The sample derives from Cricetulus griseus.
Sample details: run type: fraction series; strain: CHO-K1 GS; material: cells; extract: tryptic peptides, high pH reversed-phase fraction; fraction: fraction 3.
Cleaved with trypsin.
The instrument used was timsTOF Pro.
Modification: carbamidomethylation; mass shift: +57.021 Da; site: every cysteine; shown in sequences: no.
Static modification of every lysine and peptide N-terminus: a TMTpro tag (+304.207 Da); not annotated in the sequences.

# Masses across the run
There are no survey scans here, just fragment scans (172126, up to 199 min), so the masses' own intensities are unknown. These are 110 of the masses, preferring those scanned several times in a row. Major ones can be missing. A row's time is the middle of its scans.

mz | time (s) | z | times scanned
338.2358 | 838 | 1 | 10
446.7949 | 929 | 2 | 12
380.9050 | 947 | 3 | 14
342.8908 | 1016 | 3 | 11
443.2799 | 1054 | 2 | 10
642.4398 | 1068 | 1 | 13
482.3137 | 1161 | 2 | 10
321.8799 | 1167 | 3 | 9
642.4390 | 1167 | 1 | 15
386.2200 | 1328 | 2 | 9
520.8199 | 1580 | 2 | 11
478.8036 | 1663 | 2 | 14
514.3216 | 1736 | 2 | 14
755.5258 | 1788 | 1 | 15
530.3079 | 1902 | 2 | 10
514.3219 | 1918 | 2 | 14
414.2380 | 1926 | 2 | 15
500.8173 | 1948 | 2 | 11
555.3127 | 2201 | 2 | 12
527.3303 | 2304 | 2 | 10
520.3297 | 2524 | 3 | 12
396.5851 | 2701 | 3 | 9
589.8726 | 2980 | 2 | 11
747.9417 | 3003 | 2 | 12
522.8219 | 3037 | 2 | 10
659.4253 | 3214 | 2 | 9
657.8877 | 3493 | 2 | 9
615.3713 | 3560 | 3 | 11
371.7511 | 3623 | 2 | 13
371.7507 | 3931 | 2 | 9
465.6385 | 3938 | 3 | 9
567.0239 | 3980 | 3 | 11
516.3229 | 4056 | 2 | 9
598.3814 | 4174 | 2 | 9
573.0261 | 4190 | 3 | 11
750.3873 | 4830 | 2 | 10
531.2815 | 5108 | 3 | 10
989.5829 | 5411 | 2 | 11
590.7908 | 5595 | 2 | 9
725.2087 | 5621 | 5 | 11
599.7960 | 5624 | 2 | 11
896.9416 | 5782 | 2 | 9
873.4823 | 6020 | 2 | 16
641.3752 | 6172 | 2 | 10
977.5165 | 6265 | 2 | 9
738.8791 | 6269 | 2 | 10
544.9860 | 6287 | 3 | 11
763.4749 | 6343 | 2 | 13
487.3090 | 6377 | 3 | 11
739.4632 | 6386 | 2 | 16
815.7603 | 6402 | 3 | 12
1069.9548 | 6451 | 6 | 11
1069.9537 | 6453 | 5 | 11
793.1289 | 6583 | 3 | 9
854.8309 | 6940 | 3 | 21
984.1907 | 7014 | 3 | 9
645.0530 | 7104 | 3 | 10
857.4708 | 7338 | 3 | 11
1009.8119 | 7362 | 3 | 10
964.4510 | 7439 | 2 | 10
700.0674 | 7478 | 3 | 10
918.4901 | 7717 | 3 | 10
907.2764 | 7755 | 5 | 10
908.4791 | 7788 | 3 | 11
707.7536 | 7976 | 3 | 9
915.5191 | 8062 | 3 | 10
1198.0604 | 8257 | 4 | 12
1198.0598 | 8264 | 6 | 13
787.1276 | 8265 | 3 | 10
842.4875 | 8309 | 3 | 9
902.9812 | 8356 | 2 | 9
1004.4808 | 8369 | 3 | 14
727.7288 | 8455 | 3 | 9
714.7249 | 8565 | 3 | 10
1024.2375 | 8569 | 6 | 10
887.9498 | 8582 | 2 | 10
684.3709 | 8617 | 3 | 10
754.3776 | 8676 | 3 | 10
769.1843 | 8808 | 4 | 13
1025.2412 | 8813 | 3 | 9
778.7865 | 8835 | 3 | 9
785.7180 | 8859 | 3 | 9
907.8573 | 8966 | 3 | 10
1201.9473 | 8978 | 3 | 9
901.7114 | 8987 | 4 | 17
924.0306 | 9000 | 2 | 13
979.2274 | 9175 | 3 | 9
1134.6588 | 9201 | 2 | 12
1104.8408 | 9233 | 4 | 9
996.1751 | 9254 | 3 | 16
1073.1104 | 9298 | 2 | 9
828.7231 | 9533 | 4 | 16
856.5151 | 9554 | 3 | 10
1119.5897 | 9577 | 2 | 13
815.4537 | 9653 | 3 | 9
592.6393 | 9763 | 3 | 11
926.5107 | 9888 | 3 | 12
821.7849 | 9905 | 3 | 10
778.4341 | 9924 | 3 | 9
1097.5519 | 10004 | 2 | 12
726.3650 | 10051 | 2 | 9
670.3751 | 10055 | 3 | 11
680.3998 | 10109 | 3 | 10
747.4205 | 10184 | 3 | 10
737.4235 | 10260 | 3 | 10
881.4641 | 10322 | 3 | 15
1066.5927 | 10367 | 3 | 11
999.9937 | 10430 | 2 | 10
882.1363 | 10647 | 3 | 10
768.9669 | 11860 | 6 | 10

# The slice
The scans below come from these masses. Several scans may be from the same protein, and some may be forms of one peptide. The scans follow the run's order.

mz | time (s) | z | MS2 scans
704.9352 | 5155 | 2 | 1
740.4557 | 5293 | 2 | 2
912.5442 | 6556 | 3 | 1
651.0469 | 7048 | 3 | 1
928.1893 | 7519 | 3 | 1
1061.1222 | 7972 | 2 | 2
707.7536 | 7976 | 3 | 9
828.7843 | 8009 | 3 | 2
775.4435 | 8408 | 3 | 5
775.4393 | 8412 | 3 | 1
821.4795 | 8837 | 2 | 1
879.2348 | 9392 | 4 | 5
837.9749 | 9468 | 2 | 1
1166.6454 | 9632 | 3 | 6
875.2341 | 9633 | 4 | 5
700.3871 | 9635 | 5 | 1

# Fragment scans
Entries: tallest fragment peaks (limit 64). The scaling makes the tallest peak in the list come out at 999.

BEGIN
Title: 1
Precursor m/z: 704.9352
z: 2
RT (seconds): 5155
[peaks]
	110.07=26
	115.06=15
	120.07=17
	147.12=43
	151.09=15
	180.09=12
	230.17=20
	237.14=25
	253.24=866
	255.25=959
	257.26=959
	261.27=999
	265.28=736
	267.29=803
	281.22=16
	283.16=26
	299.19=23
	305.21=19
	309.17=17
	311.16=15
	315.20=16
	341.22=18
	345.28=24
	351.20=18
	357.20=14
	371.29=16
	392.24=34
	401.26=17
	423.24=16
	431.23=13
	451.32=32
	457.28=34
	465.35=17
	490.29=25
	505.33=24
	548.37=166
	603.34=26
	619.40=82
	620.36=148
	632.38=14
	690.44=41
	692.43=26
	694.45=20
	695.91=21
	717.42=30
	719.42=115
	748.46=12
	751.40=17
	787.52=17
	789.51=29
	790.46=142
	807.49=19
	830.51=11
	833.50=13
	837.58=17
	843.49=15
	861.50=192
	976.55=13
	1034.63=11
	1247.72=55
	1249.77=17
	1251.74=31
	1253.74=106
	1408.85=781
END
Labelled peaks: y(1) +K at 451.32, y(2) +P at 548.37, y(3) +A at 619.40, y(4) +A at 690.44, y(5) +V at 789.51, b(1) +S at 392.24, b(2) +L at 505.33, b(3) +D at 620.36, b(4) +V at 719.42, b(5) +A at 790.46, b(6) +A at 861.50, b(6)-H2O at 843.49, a(6) at 833.50, p at 1408.85, cleaved tag at 305.21
Call: SLDVAAPK
Posterior probability: 0.90
Also possible: n/a

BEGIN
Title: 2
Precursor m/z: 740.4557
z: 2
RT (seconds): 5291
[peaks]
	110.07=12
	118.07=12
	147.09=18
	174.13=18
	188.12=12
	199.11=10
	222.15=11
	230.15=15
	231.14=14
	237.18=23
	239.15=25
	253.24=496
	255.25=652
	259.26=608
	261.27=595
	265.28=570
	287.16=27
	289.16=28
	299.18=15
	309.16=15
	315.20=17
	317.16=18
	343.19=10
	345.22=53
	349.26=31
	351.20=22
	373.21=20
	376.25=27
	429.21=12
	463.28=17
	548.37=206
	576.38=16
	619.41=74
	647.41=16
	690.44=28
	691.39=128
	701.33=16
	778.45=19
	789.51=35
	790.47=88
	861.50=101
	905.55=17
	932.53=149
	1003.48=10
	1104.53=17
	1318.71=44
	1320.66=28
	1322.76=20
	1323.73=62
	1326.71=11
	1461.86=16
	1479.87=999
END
Relative to scan 1, the neutral mass is about 71.04 Da heavier. Recurring here: that scan's y(2), y(3), y(4) and y(5). Moved by the same mass: scan 1's b(1) to 463.28 (b(2) here), b(3) to 691.39 (b(4) here), b(4) to 790.47 (b(5) here), b(5) to 861.50 (b(6) here), b(6) to 932.53 (b(7) here).
Labelled peaks: y(2) +PK at 548.37, y(3) +A at 619.41, y(4) +A at 690.44, y(5) +V at 789.51, b(1) +A at 376.25, b(2) +S at 463.28, b(4) +LD at 691.39, b(5) +V at 790.47, b(6) +A at 861.50, b(7) +A at 932.53
Call: ASLDVAAPK
Posterior probability: 0.99
Also possible: n/a

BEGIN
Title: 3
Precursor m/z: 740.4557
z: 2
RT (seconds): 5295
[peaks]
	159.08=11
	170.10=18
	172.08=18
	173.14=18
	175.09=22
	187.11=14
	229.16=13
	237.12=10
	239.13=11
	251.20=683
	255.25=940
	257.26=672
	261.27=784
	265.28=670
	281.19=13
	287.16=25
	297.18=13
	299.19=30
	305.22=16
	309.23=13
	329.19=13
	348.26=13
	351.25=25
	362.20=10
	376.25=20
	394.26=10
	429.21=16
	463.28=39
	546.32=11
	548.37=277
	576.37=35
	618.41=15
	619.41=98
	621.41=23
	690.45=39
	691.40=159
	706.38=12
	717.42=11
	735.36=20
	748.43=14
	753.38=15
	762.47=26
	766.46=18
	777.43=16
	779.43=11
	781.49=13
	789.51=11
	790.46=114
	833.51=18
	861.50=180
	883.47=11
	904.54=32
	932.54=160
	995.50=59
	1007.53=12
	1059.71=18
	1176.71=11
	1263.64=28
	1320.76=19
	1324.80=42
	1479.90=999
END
The same precursor as scan 2 and at about the same time. Shared peaks include that scan's b(4), b(5), b(6), b(7), y(2), y(3), y(4) and y(5).
Labelled peaks: y(2) +PK at 548.37, y(3) +A at 619.41, y(4) +A at 690.45, y(5) +V at 789.51, y(6) +D at 904.54, b(1) +A at 376.25, b(2) +S at 463.28, b(3) +L at 576.37, b(4) +D at 691.40, b(5) +V at 790.46, b(6) +A at 861.50, b(7) +A at 932.54, a(1) at 348.26, a(5) at 762.47, p at 1479.90, cleaved tag at 305.22
Call: ASLDVAAPK
Posterior probability: 0.99
Also possible: n/a

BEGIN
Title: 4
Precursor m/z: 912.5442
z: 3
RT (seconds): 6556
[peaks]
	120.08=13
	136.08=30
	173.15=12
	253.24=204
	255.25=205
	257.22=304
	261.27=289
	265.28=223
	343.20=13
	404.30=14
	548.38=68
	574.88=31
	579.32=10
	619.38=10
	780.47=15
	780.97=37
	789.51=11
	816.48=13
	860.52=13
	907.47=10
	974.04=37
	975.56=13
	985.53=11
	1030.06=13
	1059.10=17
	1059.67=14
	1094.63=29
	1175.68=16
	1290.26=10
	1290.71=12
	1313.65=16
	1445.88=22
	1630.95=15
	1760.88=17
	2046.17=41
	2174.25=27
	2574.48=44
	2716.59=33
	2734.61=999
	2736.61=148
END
Against scan 2, the neutral mass is about 1255.71 Da heavier. The peaks in common include that scan's y(2) and y(5). Moved by the same mass: scan 2's b(5) to 2046.17 (b(15) here).
Labelled peaks: y(2) +PK at 548.38, y(5) +VAA at 789.51, y(9) at 1175.68, y(10) +D at 1290.71, y(16) at 2174.25, b(6)^2+ at 574.88, b(9) +PTV at 1445.88, b(10)^2+ +D at 780.97, b(11)^2+ +A at 816.48, b(14)^2+ +SLD at 974.04, b(15) +V at 2046.17, b(16)^2+ +A at 1059.10, b(17)^2+ +A at 1094.63
Call: VSAPGKPTVDASLDVAAPK
Posterior probability: 0.90
Also possible: n/a

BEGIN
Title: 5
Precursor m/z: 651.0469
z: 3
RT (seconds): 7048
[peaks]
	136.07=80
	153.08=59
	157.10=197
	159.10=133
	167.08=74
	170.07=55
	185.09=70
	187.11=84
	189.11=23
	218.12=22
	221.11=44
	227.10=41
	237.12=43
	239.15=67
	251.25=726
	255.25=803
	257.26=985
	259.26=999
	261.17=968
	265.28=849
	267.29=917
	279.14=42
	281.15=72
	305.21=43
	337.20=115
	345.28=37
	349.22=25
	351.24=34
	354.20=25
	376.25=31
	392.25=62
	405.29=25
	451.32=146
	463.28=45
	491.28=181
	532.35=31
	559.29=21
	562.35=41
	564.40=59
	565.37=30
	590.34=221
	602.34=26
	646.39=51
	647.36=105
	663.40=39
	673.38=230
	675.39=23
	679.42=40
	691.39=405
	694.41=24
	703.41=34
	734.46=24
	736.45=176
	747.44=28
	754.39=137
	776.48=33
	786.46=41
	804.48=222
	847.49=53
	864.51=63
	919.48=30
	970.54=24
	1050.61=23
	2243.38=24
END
Labelled peaks: y(1) +K at 451.32, y(2) +L at 564.40, y(3) +D at 679.42, y(4) +G at 736.45, y(5) +Q at 864.51, y(7) +SV at 1050.61, b(1) +A at 376.25, b(2) +D at 491.28, b(3) +V at 590.34, b(4) +T at 691.39, b(5) +L at 804.48, y(5)-NH3 at 847.49, b(4)-H2O at 673.38, b(5)-H2O at 786.46, b(7)-H2O at 970.54, a(2) at 463.28, a(3) at 562.35, a(4) at 663.40, a(5) at 776.48, cleaved tag at 305.21
Call: ADVTLPSVQGDLK
Posterior probability: 0.99
Also possible: n/a

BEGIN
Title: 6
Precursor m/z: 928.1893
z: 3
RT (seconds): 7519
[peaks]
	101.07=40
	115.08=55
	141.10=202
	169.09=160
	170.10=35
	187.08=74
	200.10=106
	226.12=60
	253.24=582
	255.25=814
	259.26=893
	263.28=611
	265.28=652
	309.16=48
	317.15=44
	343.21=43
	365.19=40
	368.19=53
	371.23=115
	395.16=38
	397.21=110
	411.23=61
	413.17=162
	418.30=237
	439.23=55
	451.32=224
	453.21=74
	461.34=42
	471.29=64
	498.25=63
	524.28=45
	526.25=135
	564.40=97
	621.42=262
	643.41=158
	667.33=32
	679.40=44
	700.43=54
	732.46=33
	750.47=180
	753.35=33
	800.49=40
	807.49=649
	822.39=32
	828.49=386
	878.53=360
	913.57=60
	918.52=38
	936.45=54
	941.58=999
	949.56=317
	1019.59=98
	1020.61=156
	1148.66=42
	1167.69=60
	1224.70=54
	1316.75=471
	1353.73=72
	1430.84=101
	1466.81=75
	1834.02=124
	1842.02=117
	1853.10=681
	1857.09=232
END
Labelled peaks: y(1) +K at 451.32, y(2) +L at 564.40, y(4) +AD at 750.47, y(5) +G at 807.49, y(6) +A at 878.53, y(7) +A at 949.56, y(8) +A at 1020.61, y(9) +Q at 1148.66, y(11) +PA at 1316.75, y(16) at 1842.02, b(1) +L at 418.30, b(3) +PQ at 643.41, b(4) +G at 700.43, b(5) +Q at 828.49, b(6) +L at 941.58, b(8) +PE at 1167.69, b(9) +G at 1224.70, b(10) +E at 1353.73, b(11) +L at 1466.81, b(15) at 1834.02, y(4)-H2O at 732.46, a(5) at 800.49, internal-AQ at 200.10, internal-PQ at 226.12, internal-PAQA at 368.19, internal-LPEG at 397.21, internal-ELPA at 411.23, internal-PEGE at 413.17, internal-PAQAA at 439.23, internal-PQGQL at 524.28, internal-PEGEL at 526.25
Call: LPQGQLPEGELPAQAAAGADLK
Posterior probability: 0.99
Also possible: n/a

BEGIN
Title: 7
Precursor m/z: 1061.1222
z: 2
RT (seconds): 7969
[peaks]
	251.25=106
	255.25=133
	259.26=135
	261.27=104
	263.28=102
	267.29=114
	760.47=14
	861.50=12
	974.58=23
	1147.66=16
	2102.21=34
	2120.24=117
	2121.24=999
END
Labelled peaks: y(8) at 1147.66, b(6) at 861.50, b(7) +L at 974.58, p at 2121.24
Call: LGADVTLPSVQGDLK
Posterior probability: 0.60
Also possible: other (prob. 0.40)

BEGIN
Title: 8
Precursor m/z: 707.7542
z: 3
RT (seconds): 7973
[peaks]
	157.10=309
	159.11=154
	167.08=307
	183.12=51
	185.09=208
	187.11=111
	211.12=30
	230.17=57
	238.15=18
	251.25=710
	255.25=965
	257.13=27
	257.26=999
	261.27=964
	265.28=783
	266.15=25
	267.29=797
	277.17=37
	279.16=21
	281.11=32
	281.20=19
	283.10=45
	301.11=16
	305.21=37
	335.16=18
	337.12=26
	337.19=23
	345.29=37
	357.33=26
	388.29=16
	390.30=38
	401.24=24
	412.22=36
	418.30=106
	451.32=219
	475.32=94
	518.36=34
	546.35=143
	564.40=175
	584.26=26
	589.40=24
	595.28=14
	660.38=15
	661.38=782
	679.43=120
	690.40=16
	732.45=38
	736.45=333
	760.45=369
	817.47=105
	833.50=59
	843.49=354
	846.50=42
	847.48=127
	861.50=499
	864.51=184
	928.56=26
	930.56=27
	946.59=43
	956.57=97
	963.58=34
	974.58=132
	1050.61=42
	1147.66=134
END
Compared with scan 5, this peptide measures about 170.12 Da heavier. The peaks in common include scan 5's y(1), y(2), y(3), y(4), y(5) and y(7). Shifted by that mass: that scan's b(3) to 760.45 (b(5) here), b(4) to 861.50 (b(6) here), b(5) to 974.58 (b(7) here).
Labelled peaks: y(1) +K at 451.32, y(2) +L at 564.40, y(3) +D at 679.43, y(4) +G at 736.45, y(5) +Q at 864.51, y(6) +V at 963.58, y(7) +S at 1050.61, y(8) +P at 1147.66, b(1) +L at 418.30, b(2) +G at 475.32, b(3) +A at 546.35, b(4) +D at 661.38, b(5) +V at 760.45, b(6) +T at 861.50, b(7) +L at 974.58, y(5)-H2O at 846.50, y(5)-NH3 at 847.48, b(6)-H2O at 843.49, b(7)-H2O at 956.57, a(1) at 390.30, a(3) at 518.36, a(5) at 732.45, a(6) at 833.50, a(7) at 946.59, internal-QGD at 301.11, internal-PSVQ at 412.22, internal-PSVQGD at 584.26, cleaved tag at 305.21
Call: LGADVTLPSVQGDLK
Posterior probability: 0.99
Also possible: n/a

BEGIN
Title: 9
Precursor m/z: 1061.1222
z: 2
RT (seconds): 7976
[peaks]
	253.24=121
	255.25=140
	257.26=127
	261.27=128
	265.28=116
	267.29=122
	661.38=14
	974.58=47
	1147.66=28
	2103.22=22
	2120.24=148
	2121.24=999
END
Same neutral mass as scan 8, at another charge and at about the same time. Shared peaks include that scan's b(4), b(7) and y(8).
Labelled peaks: y(8) at 1147.66, b(4) at 661.38, b(7) +VTL at 974.58, p at 2121.24
Call: LGADVTLPSVQGDLK
Posterior probability: 0.60
Also possible: other (prob. 0.40)

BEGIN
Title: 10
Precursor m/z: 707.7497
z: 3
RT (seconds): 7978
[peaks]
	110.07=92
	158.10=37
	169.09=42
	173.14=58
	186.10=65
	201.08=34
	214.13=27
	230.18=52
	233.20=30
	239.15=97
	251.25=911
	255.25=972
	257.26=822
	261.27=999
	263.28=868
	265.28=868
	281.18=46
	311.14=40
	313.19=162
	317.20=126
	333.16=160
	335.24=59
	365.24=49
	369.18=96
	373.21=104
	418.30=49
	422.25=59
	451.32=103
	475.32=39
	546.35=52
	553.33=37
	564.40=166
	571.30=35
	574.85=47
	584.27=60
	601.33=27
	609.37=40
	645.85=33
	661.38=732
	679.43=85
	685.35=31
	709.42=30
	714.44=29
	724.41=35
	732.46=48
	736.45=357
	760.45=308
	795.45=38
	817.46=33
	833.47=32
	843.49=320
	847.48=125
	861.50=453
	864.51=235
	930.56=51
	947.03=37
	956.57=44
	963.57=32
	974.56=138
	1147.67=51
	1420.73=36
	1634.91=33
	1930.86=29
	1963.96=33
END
Same precursor as scan 8 and at about the same time. The peaks in common include scan 8's b(5), b(6), y(1), y(2), y(3), y(4), y(5) and y(6).
Labelled peaks: y(1) +K at 451.32, y(2) +L at 564.40, y(3) +D at 679.43, y(4) +G at 736.45, y(5) +Q at 864.51, y(6) +V at 963.57, b(1) +L at 418.30, b(2) +G at 475.32, b(3) +A at 546.35, b(4) +D at 661.38, b(5) +V at 760.45, b(6) +T at 861.50, y(5)-NH3 at 847.48, b(6)-H2O at 843.49, b(7)-H2O at 956.57, a(5) at 732.46
Call: LGADVTLPSVQGDLK
Posterior probability: 0.99
Also possible: n/a

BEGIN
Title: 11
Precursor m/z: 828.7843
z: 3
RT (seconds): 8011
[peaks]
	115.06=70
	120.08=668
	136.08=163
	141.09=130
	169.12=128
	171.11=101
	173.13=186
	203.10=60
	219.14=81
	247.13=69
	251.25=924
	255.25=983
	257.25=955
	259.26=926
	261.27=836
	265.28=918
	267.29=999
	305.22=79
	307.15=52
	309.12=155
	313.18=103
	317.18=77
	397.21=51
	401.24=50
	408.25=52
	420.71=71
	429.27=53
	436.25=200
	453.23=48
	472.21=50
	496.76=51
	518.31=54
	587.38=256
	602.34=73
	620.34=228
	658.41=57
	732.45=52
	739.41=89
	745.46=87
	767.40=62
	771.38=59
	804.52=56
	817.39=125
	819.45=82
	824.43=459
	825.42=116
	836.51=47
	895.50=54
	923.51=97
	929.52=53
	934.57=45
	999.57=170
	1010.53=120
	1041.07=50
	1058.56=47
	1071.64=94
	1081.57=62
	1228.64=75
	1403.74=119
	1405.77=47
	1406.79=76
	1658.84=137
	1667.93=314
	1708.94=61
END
Labelled peaks: y(2) +LD at 247.13, y(8) at 817.39, y(11) +PGK at 1403.74, b(1) +M at 436.25, b(3) +PS at 620.34, b(4) +F at 767.40, b(5) +G at 824.43, b(6) +V at 923.51, b(7) +S at 1010.53, b(8) +A at 1081.57, b(11) +PGK at 1667.93, b(3)-H2O at 602.34, a(4) at 739.41, a(6) at 895.50, imm(F) at 120.08
Call: MPSFGVSAPGKPTVDASLD
Posterior probability: 0.99
Also possible: n/a

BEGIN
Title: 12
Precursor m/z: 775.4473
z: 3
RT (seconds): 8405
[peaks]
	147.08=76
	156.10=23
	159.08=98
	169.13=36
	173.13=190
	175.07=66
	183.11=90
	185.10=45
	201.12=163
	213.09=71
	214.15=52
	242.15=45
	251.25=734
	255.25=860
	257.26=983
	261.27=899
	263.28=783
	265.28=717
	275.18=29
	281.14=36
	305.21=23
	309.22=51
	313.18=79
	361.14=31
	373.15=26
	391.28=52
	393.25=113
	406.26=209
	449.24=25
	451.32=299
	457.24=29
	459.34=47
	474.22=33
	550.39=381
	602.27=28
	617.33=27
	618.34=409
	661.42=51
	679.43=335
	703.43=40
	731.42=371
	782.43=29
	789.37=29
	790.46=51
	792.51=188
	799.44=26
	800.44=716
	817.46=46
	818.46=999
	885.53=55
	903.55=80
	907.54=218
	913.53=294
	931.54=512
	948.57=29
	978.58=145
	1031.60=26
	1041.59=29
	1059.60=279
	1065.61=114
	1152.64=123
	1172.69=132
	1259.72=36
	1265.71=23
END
Labelled peaks: y(1) +K at 451.32, y(2) +V at 550.39, y(3) +E at 679.43, y(4) +L at 792.51, y(5) +D at 907.54, y(6) +A at 978.58, y(7) +S at 1065.61, y(8) +S at 1152.64, y(9) +L at 1265.71, b(1) +T at 406.26, b(3) +PD at 618.34, b(4) +L at 731.42, b(5) +S at 818.46, b(6) +I at 931.54, b(7) +Q at 1059.60, b(8) +L at 1172.69, b(9) +S at 1259.72, y(3)-H2O at 661.42, b(5)-H2O at 800.44, b(6)-H2O at 913.53, b(7)-H2O at 1041.59, a(4) at 703.43, a(5) at 790.46, a(6) at 903.55, a(7) at 1031.60, internal-LS-CO at 173.13, internal-LS-H2O at 183.11, internal-LS at 201.12, internal-PD at 213.09, internal-IQ-CO at 214.15, internal-IQ at 242.15, internal-SSAD at 361.14, cleaved tag at 305.21
Call: TPDLSIQLSSADLEVK
Posterior probability: 0.99
Also possible: n/a

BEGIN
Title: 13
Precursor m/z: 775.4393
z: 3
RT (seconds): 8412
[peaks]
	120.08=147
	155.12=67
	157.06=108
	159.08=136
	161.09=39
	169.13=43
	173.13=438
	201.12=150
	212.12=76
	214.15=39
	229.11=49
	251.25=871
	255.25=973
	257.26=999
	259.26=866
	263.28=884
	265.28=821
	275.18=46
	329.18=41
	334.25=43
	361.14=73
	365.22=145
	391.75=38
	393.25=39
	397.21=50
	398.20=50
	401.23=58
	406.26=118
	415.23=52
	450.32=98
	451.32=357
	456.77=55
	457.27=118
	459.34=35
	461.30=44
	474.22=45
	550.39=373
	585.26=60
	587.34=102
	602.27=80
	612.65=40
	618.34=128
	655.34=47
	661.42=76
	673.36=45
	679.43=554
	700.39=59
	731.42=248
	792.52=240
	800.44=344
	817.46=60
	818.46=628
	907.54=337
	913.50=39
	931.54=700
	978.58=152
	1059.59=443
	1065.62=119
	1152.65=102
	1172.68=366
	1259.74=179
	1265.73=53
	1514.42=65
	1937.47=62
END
Same precursor as scan 12 and at about the same time. The peaks in common include scan 12's y(2), y(3), y(4), y(5), y(6), y(7), y(8) and y(9).
Labelled peaks: y(1) +K at 451.32, y(2) +V at 550.39, y(3) +E at 679.43, y(4) +L at 792.52, y(5) +D at 907.54, y(6) +A at 978.58, y(7) +S at 1065.62, y(8) +S at 1152.65, y(9) +L at 1265.73, b(1) +T at 406.26, b(3) +PD at 618.34, b(4) +L at 731.42, b(5) +S at 818.46, b(6) +I at 931.54, b(7) +Q at 1059.59, b(8) +L at 1172.68, y(3)-H2O at 661.42, b(5)-H2O at 800.44, internal-SIQ at 329.18
Call: TPDLSIQLSSADLEVK
Posterior probability: 0.99
Also possible: n/a

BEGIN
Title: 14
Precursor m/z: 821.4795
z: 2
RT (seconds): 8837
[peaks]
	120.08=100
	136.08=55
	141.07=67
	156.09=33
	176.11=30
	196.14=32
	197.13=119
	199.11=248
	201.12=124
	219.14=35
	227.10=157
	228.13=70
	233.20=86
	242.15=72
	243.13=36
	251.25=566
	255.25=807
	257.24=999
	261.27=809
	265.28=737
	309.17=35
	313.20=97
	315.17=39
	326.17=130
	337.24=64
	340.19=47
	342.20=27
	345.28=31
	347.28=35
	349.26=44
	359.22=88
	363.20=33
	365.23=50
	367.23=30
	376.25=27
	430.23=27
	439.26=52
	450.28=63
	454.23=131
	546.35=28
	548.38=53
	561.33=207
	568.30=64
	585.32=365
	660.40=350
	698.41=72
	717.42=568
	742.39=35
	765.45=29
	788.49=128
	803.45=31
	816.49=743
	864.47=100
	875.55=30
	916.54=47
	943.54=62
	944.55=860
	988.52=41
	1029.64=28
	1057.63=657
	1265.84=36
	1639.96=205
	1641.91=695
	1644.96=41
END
Labelled peaks: y(5) at 585.32, y(6) +L at 698.41, b(1) +A at 376.25, b(3) +GQ at 561.33, b(4) +V at 660.40, b(5) +G at 717.42, b(6) +V at 816.49, b(7) +Q at 944.55, b(8) +L at 1057.63, y(2)-H2O at 242.15, y(2)-NH3 at 243.13, y(3)-NH3 at 342.20, y(5)-NH3 at 568.30, a(6) at 788.49, a(8) at 1029.64, internal-PEV at 326.17, internal-LPE at 340.19, internal-LPEV at 439.26, internal-PEVQ at 454.23
Call: AGQVGVQLPEVQL
Posterior probability: 0.99
Also possible: n/a

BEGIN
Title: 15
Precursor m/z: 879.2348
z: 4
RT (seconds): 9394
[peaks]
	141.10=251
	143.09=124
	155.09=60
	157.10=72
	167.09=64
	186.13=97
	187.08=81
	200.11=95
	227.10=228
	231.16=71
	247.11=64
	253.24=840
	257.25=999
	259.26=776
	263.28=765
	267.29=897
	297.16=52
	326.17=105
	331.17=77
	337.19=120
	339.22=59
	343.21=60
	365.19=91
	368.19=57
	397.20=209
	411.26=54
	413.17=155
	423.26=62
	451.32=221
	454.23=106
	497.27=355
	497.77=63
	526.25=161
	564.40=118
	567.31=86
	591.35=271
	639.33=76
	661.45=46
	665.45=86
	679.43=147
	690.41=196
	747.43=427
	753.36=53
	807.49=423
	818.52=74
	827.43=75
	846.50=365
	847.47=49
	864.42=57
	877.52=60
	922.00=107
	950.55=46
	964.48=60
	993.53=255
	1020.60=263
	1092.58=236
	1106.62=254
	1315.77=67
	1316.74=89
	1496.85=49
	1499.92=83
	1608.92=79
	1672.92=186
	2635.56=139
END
Labelled peaks: y(1) +K at 451.32, y(2) +L at 564.40, y(3) +D at 679.43, y(5) +GA at 807.49, y(8) +AAA at 1020.60, y(11) +PAQ at 1316.74, b(3) +TGQ at 591.35, b(4) +V at 690.41, b(5) +G at 747.43, b(6) +V at 846.50, b(7) +M[+15.9949] at 993.53, b(8) +L at 1106.62, b(13) at 1672.92, b(13)-CH4SO at 1608.92, internal-PEV at 326.17, internal-PAQA at 368.19, internal-PEGE at 413.17, internal-PEVQ at 454.23, internal-PEGEL at 526.25, internal-PEVQL at 567.31
Call: TGQVGVM[+15.9949]LPEVQLPEGELPAQAAAGADLK
Posterior probability: 0.90
Also possible: n/a

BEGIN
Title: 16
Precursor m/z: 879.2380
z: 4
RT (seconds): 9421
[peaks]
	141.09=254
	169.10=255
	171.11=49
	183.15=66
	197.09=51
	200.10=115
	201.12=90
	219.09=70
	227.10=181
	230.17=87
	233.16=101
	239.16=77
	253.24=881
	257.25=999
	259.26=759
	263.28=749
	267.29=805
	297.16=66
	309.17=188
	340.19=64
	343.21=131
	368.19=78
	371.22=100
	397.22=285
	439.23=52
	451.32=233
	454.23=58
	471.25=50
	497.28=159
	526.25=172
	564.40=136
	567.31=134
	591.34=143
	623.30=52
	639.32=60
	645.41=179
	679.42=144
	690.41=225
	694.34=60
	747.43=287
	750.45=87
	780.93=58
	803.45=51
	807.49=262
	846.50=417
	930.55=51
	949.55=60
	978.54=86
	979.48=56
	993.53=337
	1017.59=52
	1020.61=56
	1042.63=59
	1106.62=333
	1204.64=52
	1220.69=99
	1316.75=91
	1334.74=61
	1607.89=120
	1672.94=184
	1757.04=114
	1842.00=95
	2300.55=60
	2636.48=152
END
The same precursor as scan 15 and at about the same time. Recurring here: scan 15's b(8), b(13), y(1), y(2), y(3), y(5), y(8) and y(11).
Labelled peaks: y(1) +K at 451.32, y(2) +L at 564.40, y(3) +D at 679.42, y(5) +GA at 807.49, y(7) +AA at 949.55, y(8) +A at 1020.61, y(11) +PAQ at 1316.75, y(16) at 1842.00, y(21)^2+ at 1204.64, b(3) +TGQ at 591.34, b(4) +V at 690.41, b(5) +G at 747.43, b(6) +V at 846.50, b(7) +M[+15.9949] at 993.53, b(8) +L at 1106.62, b(13) at 1672.94, b(8)-CH4SO at 1042.63, internal-AAG at 200.10, internal-PAQ at 297.16, internal-PAQA at 368.19, internal-PEVQ at 454.23, internal-PEGEL at 526.25, internal-PEVQL at 567.31, internal-PEGELP at 623.30
Call: TGQVGVM[+15.9949]LPEVQLPEGELPAQAAAGADLK
Posterior probability: 0.99
Also possible: n/a

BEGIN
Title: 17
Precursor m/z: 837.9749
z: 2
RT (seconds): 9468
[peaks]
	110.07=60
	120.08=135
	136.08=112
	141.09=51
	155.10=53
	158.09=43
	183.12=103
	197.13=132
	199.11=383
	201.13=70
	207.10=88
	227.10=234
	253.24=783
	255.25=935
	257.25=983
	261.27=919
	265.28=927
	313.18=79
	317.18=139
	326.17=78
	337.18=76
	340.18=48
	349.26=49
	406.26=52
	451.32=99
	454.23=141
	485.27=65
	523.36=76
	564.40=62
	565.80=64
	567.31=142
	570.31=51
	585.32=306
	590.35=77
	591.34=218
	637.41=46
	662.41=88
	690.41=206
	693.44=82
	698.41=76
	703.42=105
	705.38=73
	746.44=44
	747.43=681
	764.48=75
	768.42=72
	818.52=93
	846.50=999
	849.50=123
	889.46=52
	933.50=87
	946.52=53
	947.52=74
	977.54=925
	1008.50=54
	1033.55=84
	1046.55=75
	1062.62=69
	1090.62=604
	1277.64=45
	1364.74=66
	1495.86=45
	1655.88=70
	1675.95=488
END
Compared with scan 15, this peptide measures about 1838.97 Da lighter. Shared peaks include scan 15's b(3), b(4), b(5) and b(6).
Labelled peaks: y(5) at 585.32, y(6) +L at 698.41, b(1) +T at 406.26, b(3) +GQ at 591.34, b(4) +V at 690.41, b(5) +G at 747.43, b(6) +V at 846.50, b(7) +M at 977.54, b(8) +L at 1090.62, y(5)-H2O at 567.31, a(4) at 662.41, a(8) at 1062.62, internal-PEV at 326.17, internal-LPE at 340.18, internal-PEVQ at 454.23
Call: TGQVGVMLPEVQL
Posterior probability: 0.99
Also possible: n/a

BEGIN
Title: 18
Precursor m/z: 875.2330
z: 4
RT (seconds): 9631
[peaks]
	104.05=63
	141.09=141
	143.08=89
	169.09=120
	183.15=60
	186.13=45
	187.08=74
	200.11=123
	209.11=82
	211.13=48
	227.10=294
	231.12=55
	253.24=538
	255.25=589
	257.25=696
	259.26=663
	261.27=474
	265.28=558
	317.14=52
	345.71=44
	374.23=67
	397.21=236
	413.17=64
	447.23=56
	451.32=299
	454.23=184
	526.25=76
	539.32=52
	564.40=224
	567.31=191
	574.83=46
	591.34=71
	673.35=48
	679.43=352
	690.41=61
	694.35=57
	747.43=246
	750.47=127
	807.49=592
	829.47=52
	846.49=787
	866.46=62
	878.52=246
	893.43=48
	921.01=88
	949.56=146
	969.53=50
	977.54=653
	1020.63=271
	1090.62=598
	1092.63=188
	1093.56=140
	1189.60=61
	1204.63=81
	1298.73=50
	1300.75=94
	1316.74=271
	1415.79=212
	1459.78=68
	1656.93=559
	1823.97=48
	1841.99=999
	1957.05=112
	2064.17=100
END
Compared with scan 15, this peptide measures about 16.01 Da lighter. The peaks in common include that scan's b(3), b(4), b(5), b(6), y(1), y(2), y(3) and y(5). Moved by the same mass: that scan's b(7) to 977.54, b(8) to 1090.62, b(13) to 1656.93.
Labelled peaks: y(1) +K at 451.32, y(2) +L at 564.40, y(3) +D at 679.43, y(4) +A at 750.47, y(5) +G at 807.49, y(6) +A at 878.52, y(7) +A at 949.56, y(9)^2+ +QA at 574.83, y(16) at 1841.99, y(21)^2+ at 1204.63, b(3) +TGQ at 591.34, b(4) +V at 690.41, b(5) +G at 747.43, b(6) +V at 846.49, b(7) +M at 977.54, b(8) +L at 1090.62, b(11) +PEV at 1415.79, b(13) +QL at 1656.93, y(16)-H2O at 1823.97, y(17)-NH3^2+ at 969.53, b(6)-NH3 at 829.47, internal-AA at 143.08, internal-PE at 227.10, internal-VM at 231.12, internal-PEVQ at 454.23, internal-PEGEL at 526.25, internal-PEVQL at 567.31, imm(M) at 104.05
Call: TGQVGVMLPEVQLPEGELPAQAAAGADLK
Posterior probability: 0.99
Also possible: n/a

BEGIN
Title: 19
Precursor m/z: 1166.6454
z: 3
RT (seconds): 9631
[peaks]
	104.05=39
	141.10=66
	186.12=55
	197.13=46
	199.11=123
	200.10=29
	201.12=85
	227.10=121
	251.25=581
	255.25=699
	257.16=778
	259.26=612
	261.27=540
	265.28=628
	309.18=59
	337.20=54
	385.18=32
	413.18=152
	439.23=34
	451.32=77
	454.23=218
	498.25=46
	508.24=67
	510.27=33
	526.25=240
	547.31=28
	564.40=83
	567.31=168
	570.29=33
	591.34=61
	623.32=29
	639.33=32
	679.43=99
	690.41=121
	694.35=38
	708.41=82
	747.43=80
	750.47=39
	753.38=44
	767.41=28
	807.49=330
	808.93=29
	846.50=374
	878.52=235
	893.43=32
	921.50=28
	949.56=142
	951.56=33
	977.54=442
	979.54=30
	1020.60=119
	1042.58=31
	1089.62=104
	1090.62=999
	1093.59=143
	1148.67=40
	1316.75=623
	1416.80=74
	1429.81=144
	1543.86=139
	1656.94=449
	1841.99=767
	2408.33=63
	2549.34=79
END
Same neutral mass as scan 18, at another charge and at about the same time. The peaks in common include that scan's y(1), y(2), y(3), y(4), y(5), y(6), y(7) and y(16).
Labelled peaks: y(1) +K at 451.32, y(2) +L at 564.40, y(3) +D at 679.43, y(4) +A at 750.47, y(5) +G at 807.49, y(6) +A at 878.52, y(7) +A at 949.56, y(8) +A at 1020.60, y(9) +Q at 1148.67, y(11) +PA at 1316.75, y(12) +L at 1429.81, y(16) at 1841.99, y(16)^2+ at 921.50, y(21) at 2408.33, b(3) +TGQ at 591.34, b(4) +V at 690.41, b(5) +G at 747.43, b(6) +V at 846.50, b(7) +M at 977.54, b(8) +L at 1090.62, b(12) at 1543.86, b(13) +L at 1656.94, b(22) at 2549.34, internal-PE-CO at 199.11, internal-PE at 227.10, internal-PAQAA at 439.23, internal-PEVQ at 454.23, internal-PAQAAA at 510.27, internal-PEGEL at 526.25, internal-PEVQL at 567.31, imm(M) at 104.05
Call: TGQVGVMLPEVQLPEGELPAQAAAGADLK
Posterior probability: 0.99
Also possible: n/a

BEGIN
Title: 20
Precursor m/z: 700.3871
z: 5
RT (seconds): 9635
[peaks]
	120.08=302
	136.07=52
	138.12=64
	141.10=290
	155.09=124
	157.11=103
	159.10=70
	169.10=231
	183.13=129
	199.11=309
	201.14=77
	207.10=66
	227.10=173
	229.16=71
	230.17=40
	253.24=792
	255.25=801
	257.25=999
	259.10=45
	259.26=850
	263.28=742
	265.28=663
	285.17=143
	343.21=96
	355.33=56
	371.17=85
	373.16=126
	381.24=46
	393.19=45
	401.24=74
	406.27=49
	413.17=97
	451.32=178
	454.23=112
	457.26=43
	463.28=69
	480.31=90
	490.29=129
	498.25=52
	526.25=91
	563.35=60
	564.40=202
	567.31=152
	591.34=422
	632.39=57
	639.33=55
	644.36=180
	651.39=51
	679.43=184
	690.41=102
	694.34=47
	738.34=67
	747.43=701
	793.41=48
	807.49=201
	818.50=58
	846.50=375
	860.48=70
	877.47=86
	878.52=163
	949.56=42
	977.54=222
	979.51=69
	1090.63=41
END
The same neutral mass as scan 18, in a different charge state and at about the same time. Recurring here: that scan's b(7), b(8), y(1), y(2), y(3), y(5), y(6) and y(7).
Labelled peaks: y(1) +K at 451.32, y(2) +L at 564.40, y(3) +D at 679.43, y(5) +GA at 807.49, y(6) +A at 878.52, y(7) +A at 949.56, b(1) +T at 406.27, b(2) +G at 463.28, b(3) +Q at 591.34, b(4) +V at 690.41, b(5) +G at 747.43, b(6) +V at 846.50, b(7) +M at 977.54, b(8) +L at 1090.63, a(3) at 563.35, a(6) at 818.50, internal-PEGE at 413.17, internal-PEVQ at 454.23, internal-PEGEL at 526.25, internal-PEVQL at 567.31
Call: TGQVGVMLPEVQLPEGELPAQAAAGADLK
Posterior probability: 0.99
Also possible: n/a

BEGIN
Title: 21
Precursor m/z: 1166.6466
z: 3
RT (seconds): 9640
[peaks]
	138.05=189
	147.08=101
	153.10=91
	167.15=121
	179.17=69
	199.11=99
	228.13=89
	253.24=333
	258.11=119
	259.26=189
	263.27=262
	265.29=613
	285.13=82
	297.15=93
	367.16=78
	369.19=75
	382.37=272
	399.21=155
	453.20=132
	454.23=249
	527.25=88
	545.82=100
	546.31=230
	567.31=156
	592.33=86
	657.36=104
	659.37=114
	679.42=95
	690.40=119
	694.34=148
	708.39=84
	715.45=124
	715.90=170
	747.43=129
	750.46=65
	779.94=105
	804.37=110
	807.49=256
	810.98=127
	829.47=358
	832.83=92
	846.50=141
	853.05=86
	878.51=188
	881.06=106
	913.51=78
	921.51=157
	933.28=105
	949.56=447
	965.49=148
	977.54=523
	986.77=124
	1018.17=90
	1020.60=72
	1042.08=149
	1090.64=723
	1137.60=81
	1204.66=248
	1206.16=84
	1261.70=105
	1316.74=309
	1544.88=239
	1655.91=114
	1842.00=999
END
Same precursor as scan 19 and at about the same time. Shared peaks include that scan's y(3), y(4), y(5), y(6), y(7), y(8), y(16) and y(16)^2+.
Labelled peaks: y(3) +DLK at 679.42, y(4) +A at 750.46, y(5) +G at 807.49, y(6) +A at 878.51, y(7) +A at 949.56, y(8) +A at 1020.60, y(13)^2+ at 779.94, y(16) +PEG at 1842.00, y(16)^2+ at 921.51, y(18)^2+ +QL at 1042.08, y(21)^2+ +PEV at 1204.66, b(4) at 690.40, b(5) +G at 747.43, b(6) +V at 846.50, b(7) +M at 977.54, b(8) +L at 1090.64, b(10) +PE at 1316.74, b(6)-NH3 at 829.47, internal-QV at 228.13, internal-PEVQ at 454.23, internal-PEVQL at 567.31
Call: TGQVGVMLPEVQLPEGELPAQAAAGADLK
Posterior probability: 0.99
Also possible: n/a

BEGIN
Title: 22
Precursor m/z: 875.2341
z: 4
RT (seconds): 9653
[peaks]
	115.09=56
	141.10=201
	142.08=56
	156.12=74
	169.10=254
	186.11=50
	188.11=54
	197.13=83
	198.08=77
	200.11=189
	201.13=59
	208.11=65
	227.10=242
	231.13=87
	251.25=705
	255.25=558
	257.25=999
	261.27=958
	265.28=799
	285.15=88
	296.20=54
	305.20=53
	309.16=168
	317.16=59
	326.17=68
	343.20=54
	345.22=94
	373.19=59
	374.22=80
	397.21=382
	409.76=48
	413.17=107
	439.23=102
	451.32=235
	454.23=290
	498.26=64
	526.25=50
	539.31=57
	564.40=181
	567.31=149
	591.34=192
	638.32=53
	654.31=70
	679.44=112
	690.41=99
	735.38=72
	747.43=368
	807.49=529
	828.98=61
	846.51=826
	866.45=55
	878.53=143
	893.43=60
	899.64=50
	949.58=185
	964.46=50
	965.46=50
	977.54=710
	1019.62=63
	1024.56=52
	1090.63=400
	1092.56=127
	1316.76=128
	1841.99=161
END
The same precursor as scan 18 and at about the same time. The peaks in common include that scan's b(8), y(1), y(2), y(3), y(5), y(6), y(7) and y(16).
Labelled peaks: y(1) +K at 451.32, y(2) +L at 564.40, y(3) +D at 679.44, y(5) +GA at 807.49, y(6) +A at 878.53, y(7) +A at 949.58, y(11) at 1316.76, y(16) at 1841.99, b(3) +TGQ at 591.34, b(4) +V at 690.41, b(5) +G at 747.43, b(6) +V at 846.51, b(7) +M at 977.54, b(8) +L at 1090.63, internal-LPEG at 397.21, internal-PEGE at 413.17, internal-PAQAA at 439.23, internal-PEVQ at 454.23, internal-PEGEL at 526.25
Call: TGQVGVMLPEVQLPEGELPAQAAAGADLK
Posterior probability: 0.99
Also possible: n/a

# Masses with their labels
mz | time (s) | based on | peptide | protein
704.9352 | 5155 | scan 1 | SLDVAAPK | Ahnak2
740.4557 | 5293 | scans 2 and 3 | ASLDVAAPK | Ahnak2
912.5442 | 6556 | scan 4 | VSAPGKPTVDASLDVAAPK | Ahnak2
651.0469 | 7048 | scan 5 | ADVTLPSVQGDLK | Ahnak2
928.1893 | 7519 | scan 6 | LPQGQLPEGELPAQAAAGADLK | Ahnak2
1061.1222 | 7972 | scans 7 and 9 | LGADVTLPSVQGDLK (uncertain) | Ahnak2, if the peptide is right
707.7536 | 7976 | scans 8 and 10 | LGADVTLPSVQGDLK | Ahnak2
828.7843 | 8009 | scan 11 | MPSFGVSAPGKPTVDASLD | Ahnak2
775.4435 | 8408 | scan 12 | TPDLSIQLSSADLEVK | Ahnak2
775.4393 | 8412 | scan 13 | TPDLSIQLSSADLEVK | Ahnak2
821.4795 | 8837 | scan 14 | AGQVGVQLPEVQL | Ahnak2
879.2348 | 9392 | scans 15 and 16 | TGQVGVM[+15.9949]LPEVQLPEGELPAQAAAGADLK | Ahnak2
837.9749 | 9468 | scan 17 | TGQVGVMLPEVQL | Ahnak2
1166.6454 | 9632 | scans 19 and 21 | TGQVGVMLPEVQLPEGELPAQAAAGADLK | Ahnak2
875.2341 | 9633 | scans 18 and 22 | TGQVGVMLPEVQLPEGELPAQAAAGADLK | Ahnak2
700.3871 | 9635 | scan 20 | TGQVGVMLPEVQLPEGELPAQAAAGADLK | Ahnak2

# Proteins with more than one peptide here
- Scans 1, 2, 3, 4, 5, 6, 8, 10, 11, 12, 13, 14, 15, 16, 17, 18, 19, 20, 21 and 22: 11 peptides of Protein AHNAK2 isoform X2 (Ahnak2, A0A9J7FZR3). These scans cover residues 1026-1038, 1141-1195, 1699-1727 and 3718-3739 of its 6223 residues. Scans 7 and 9 may belong here too.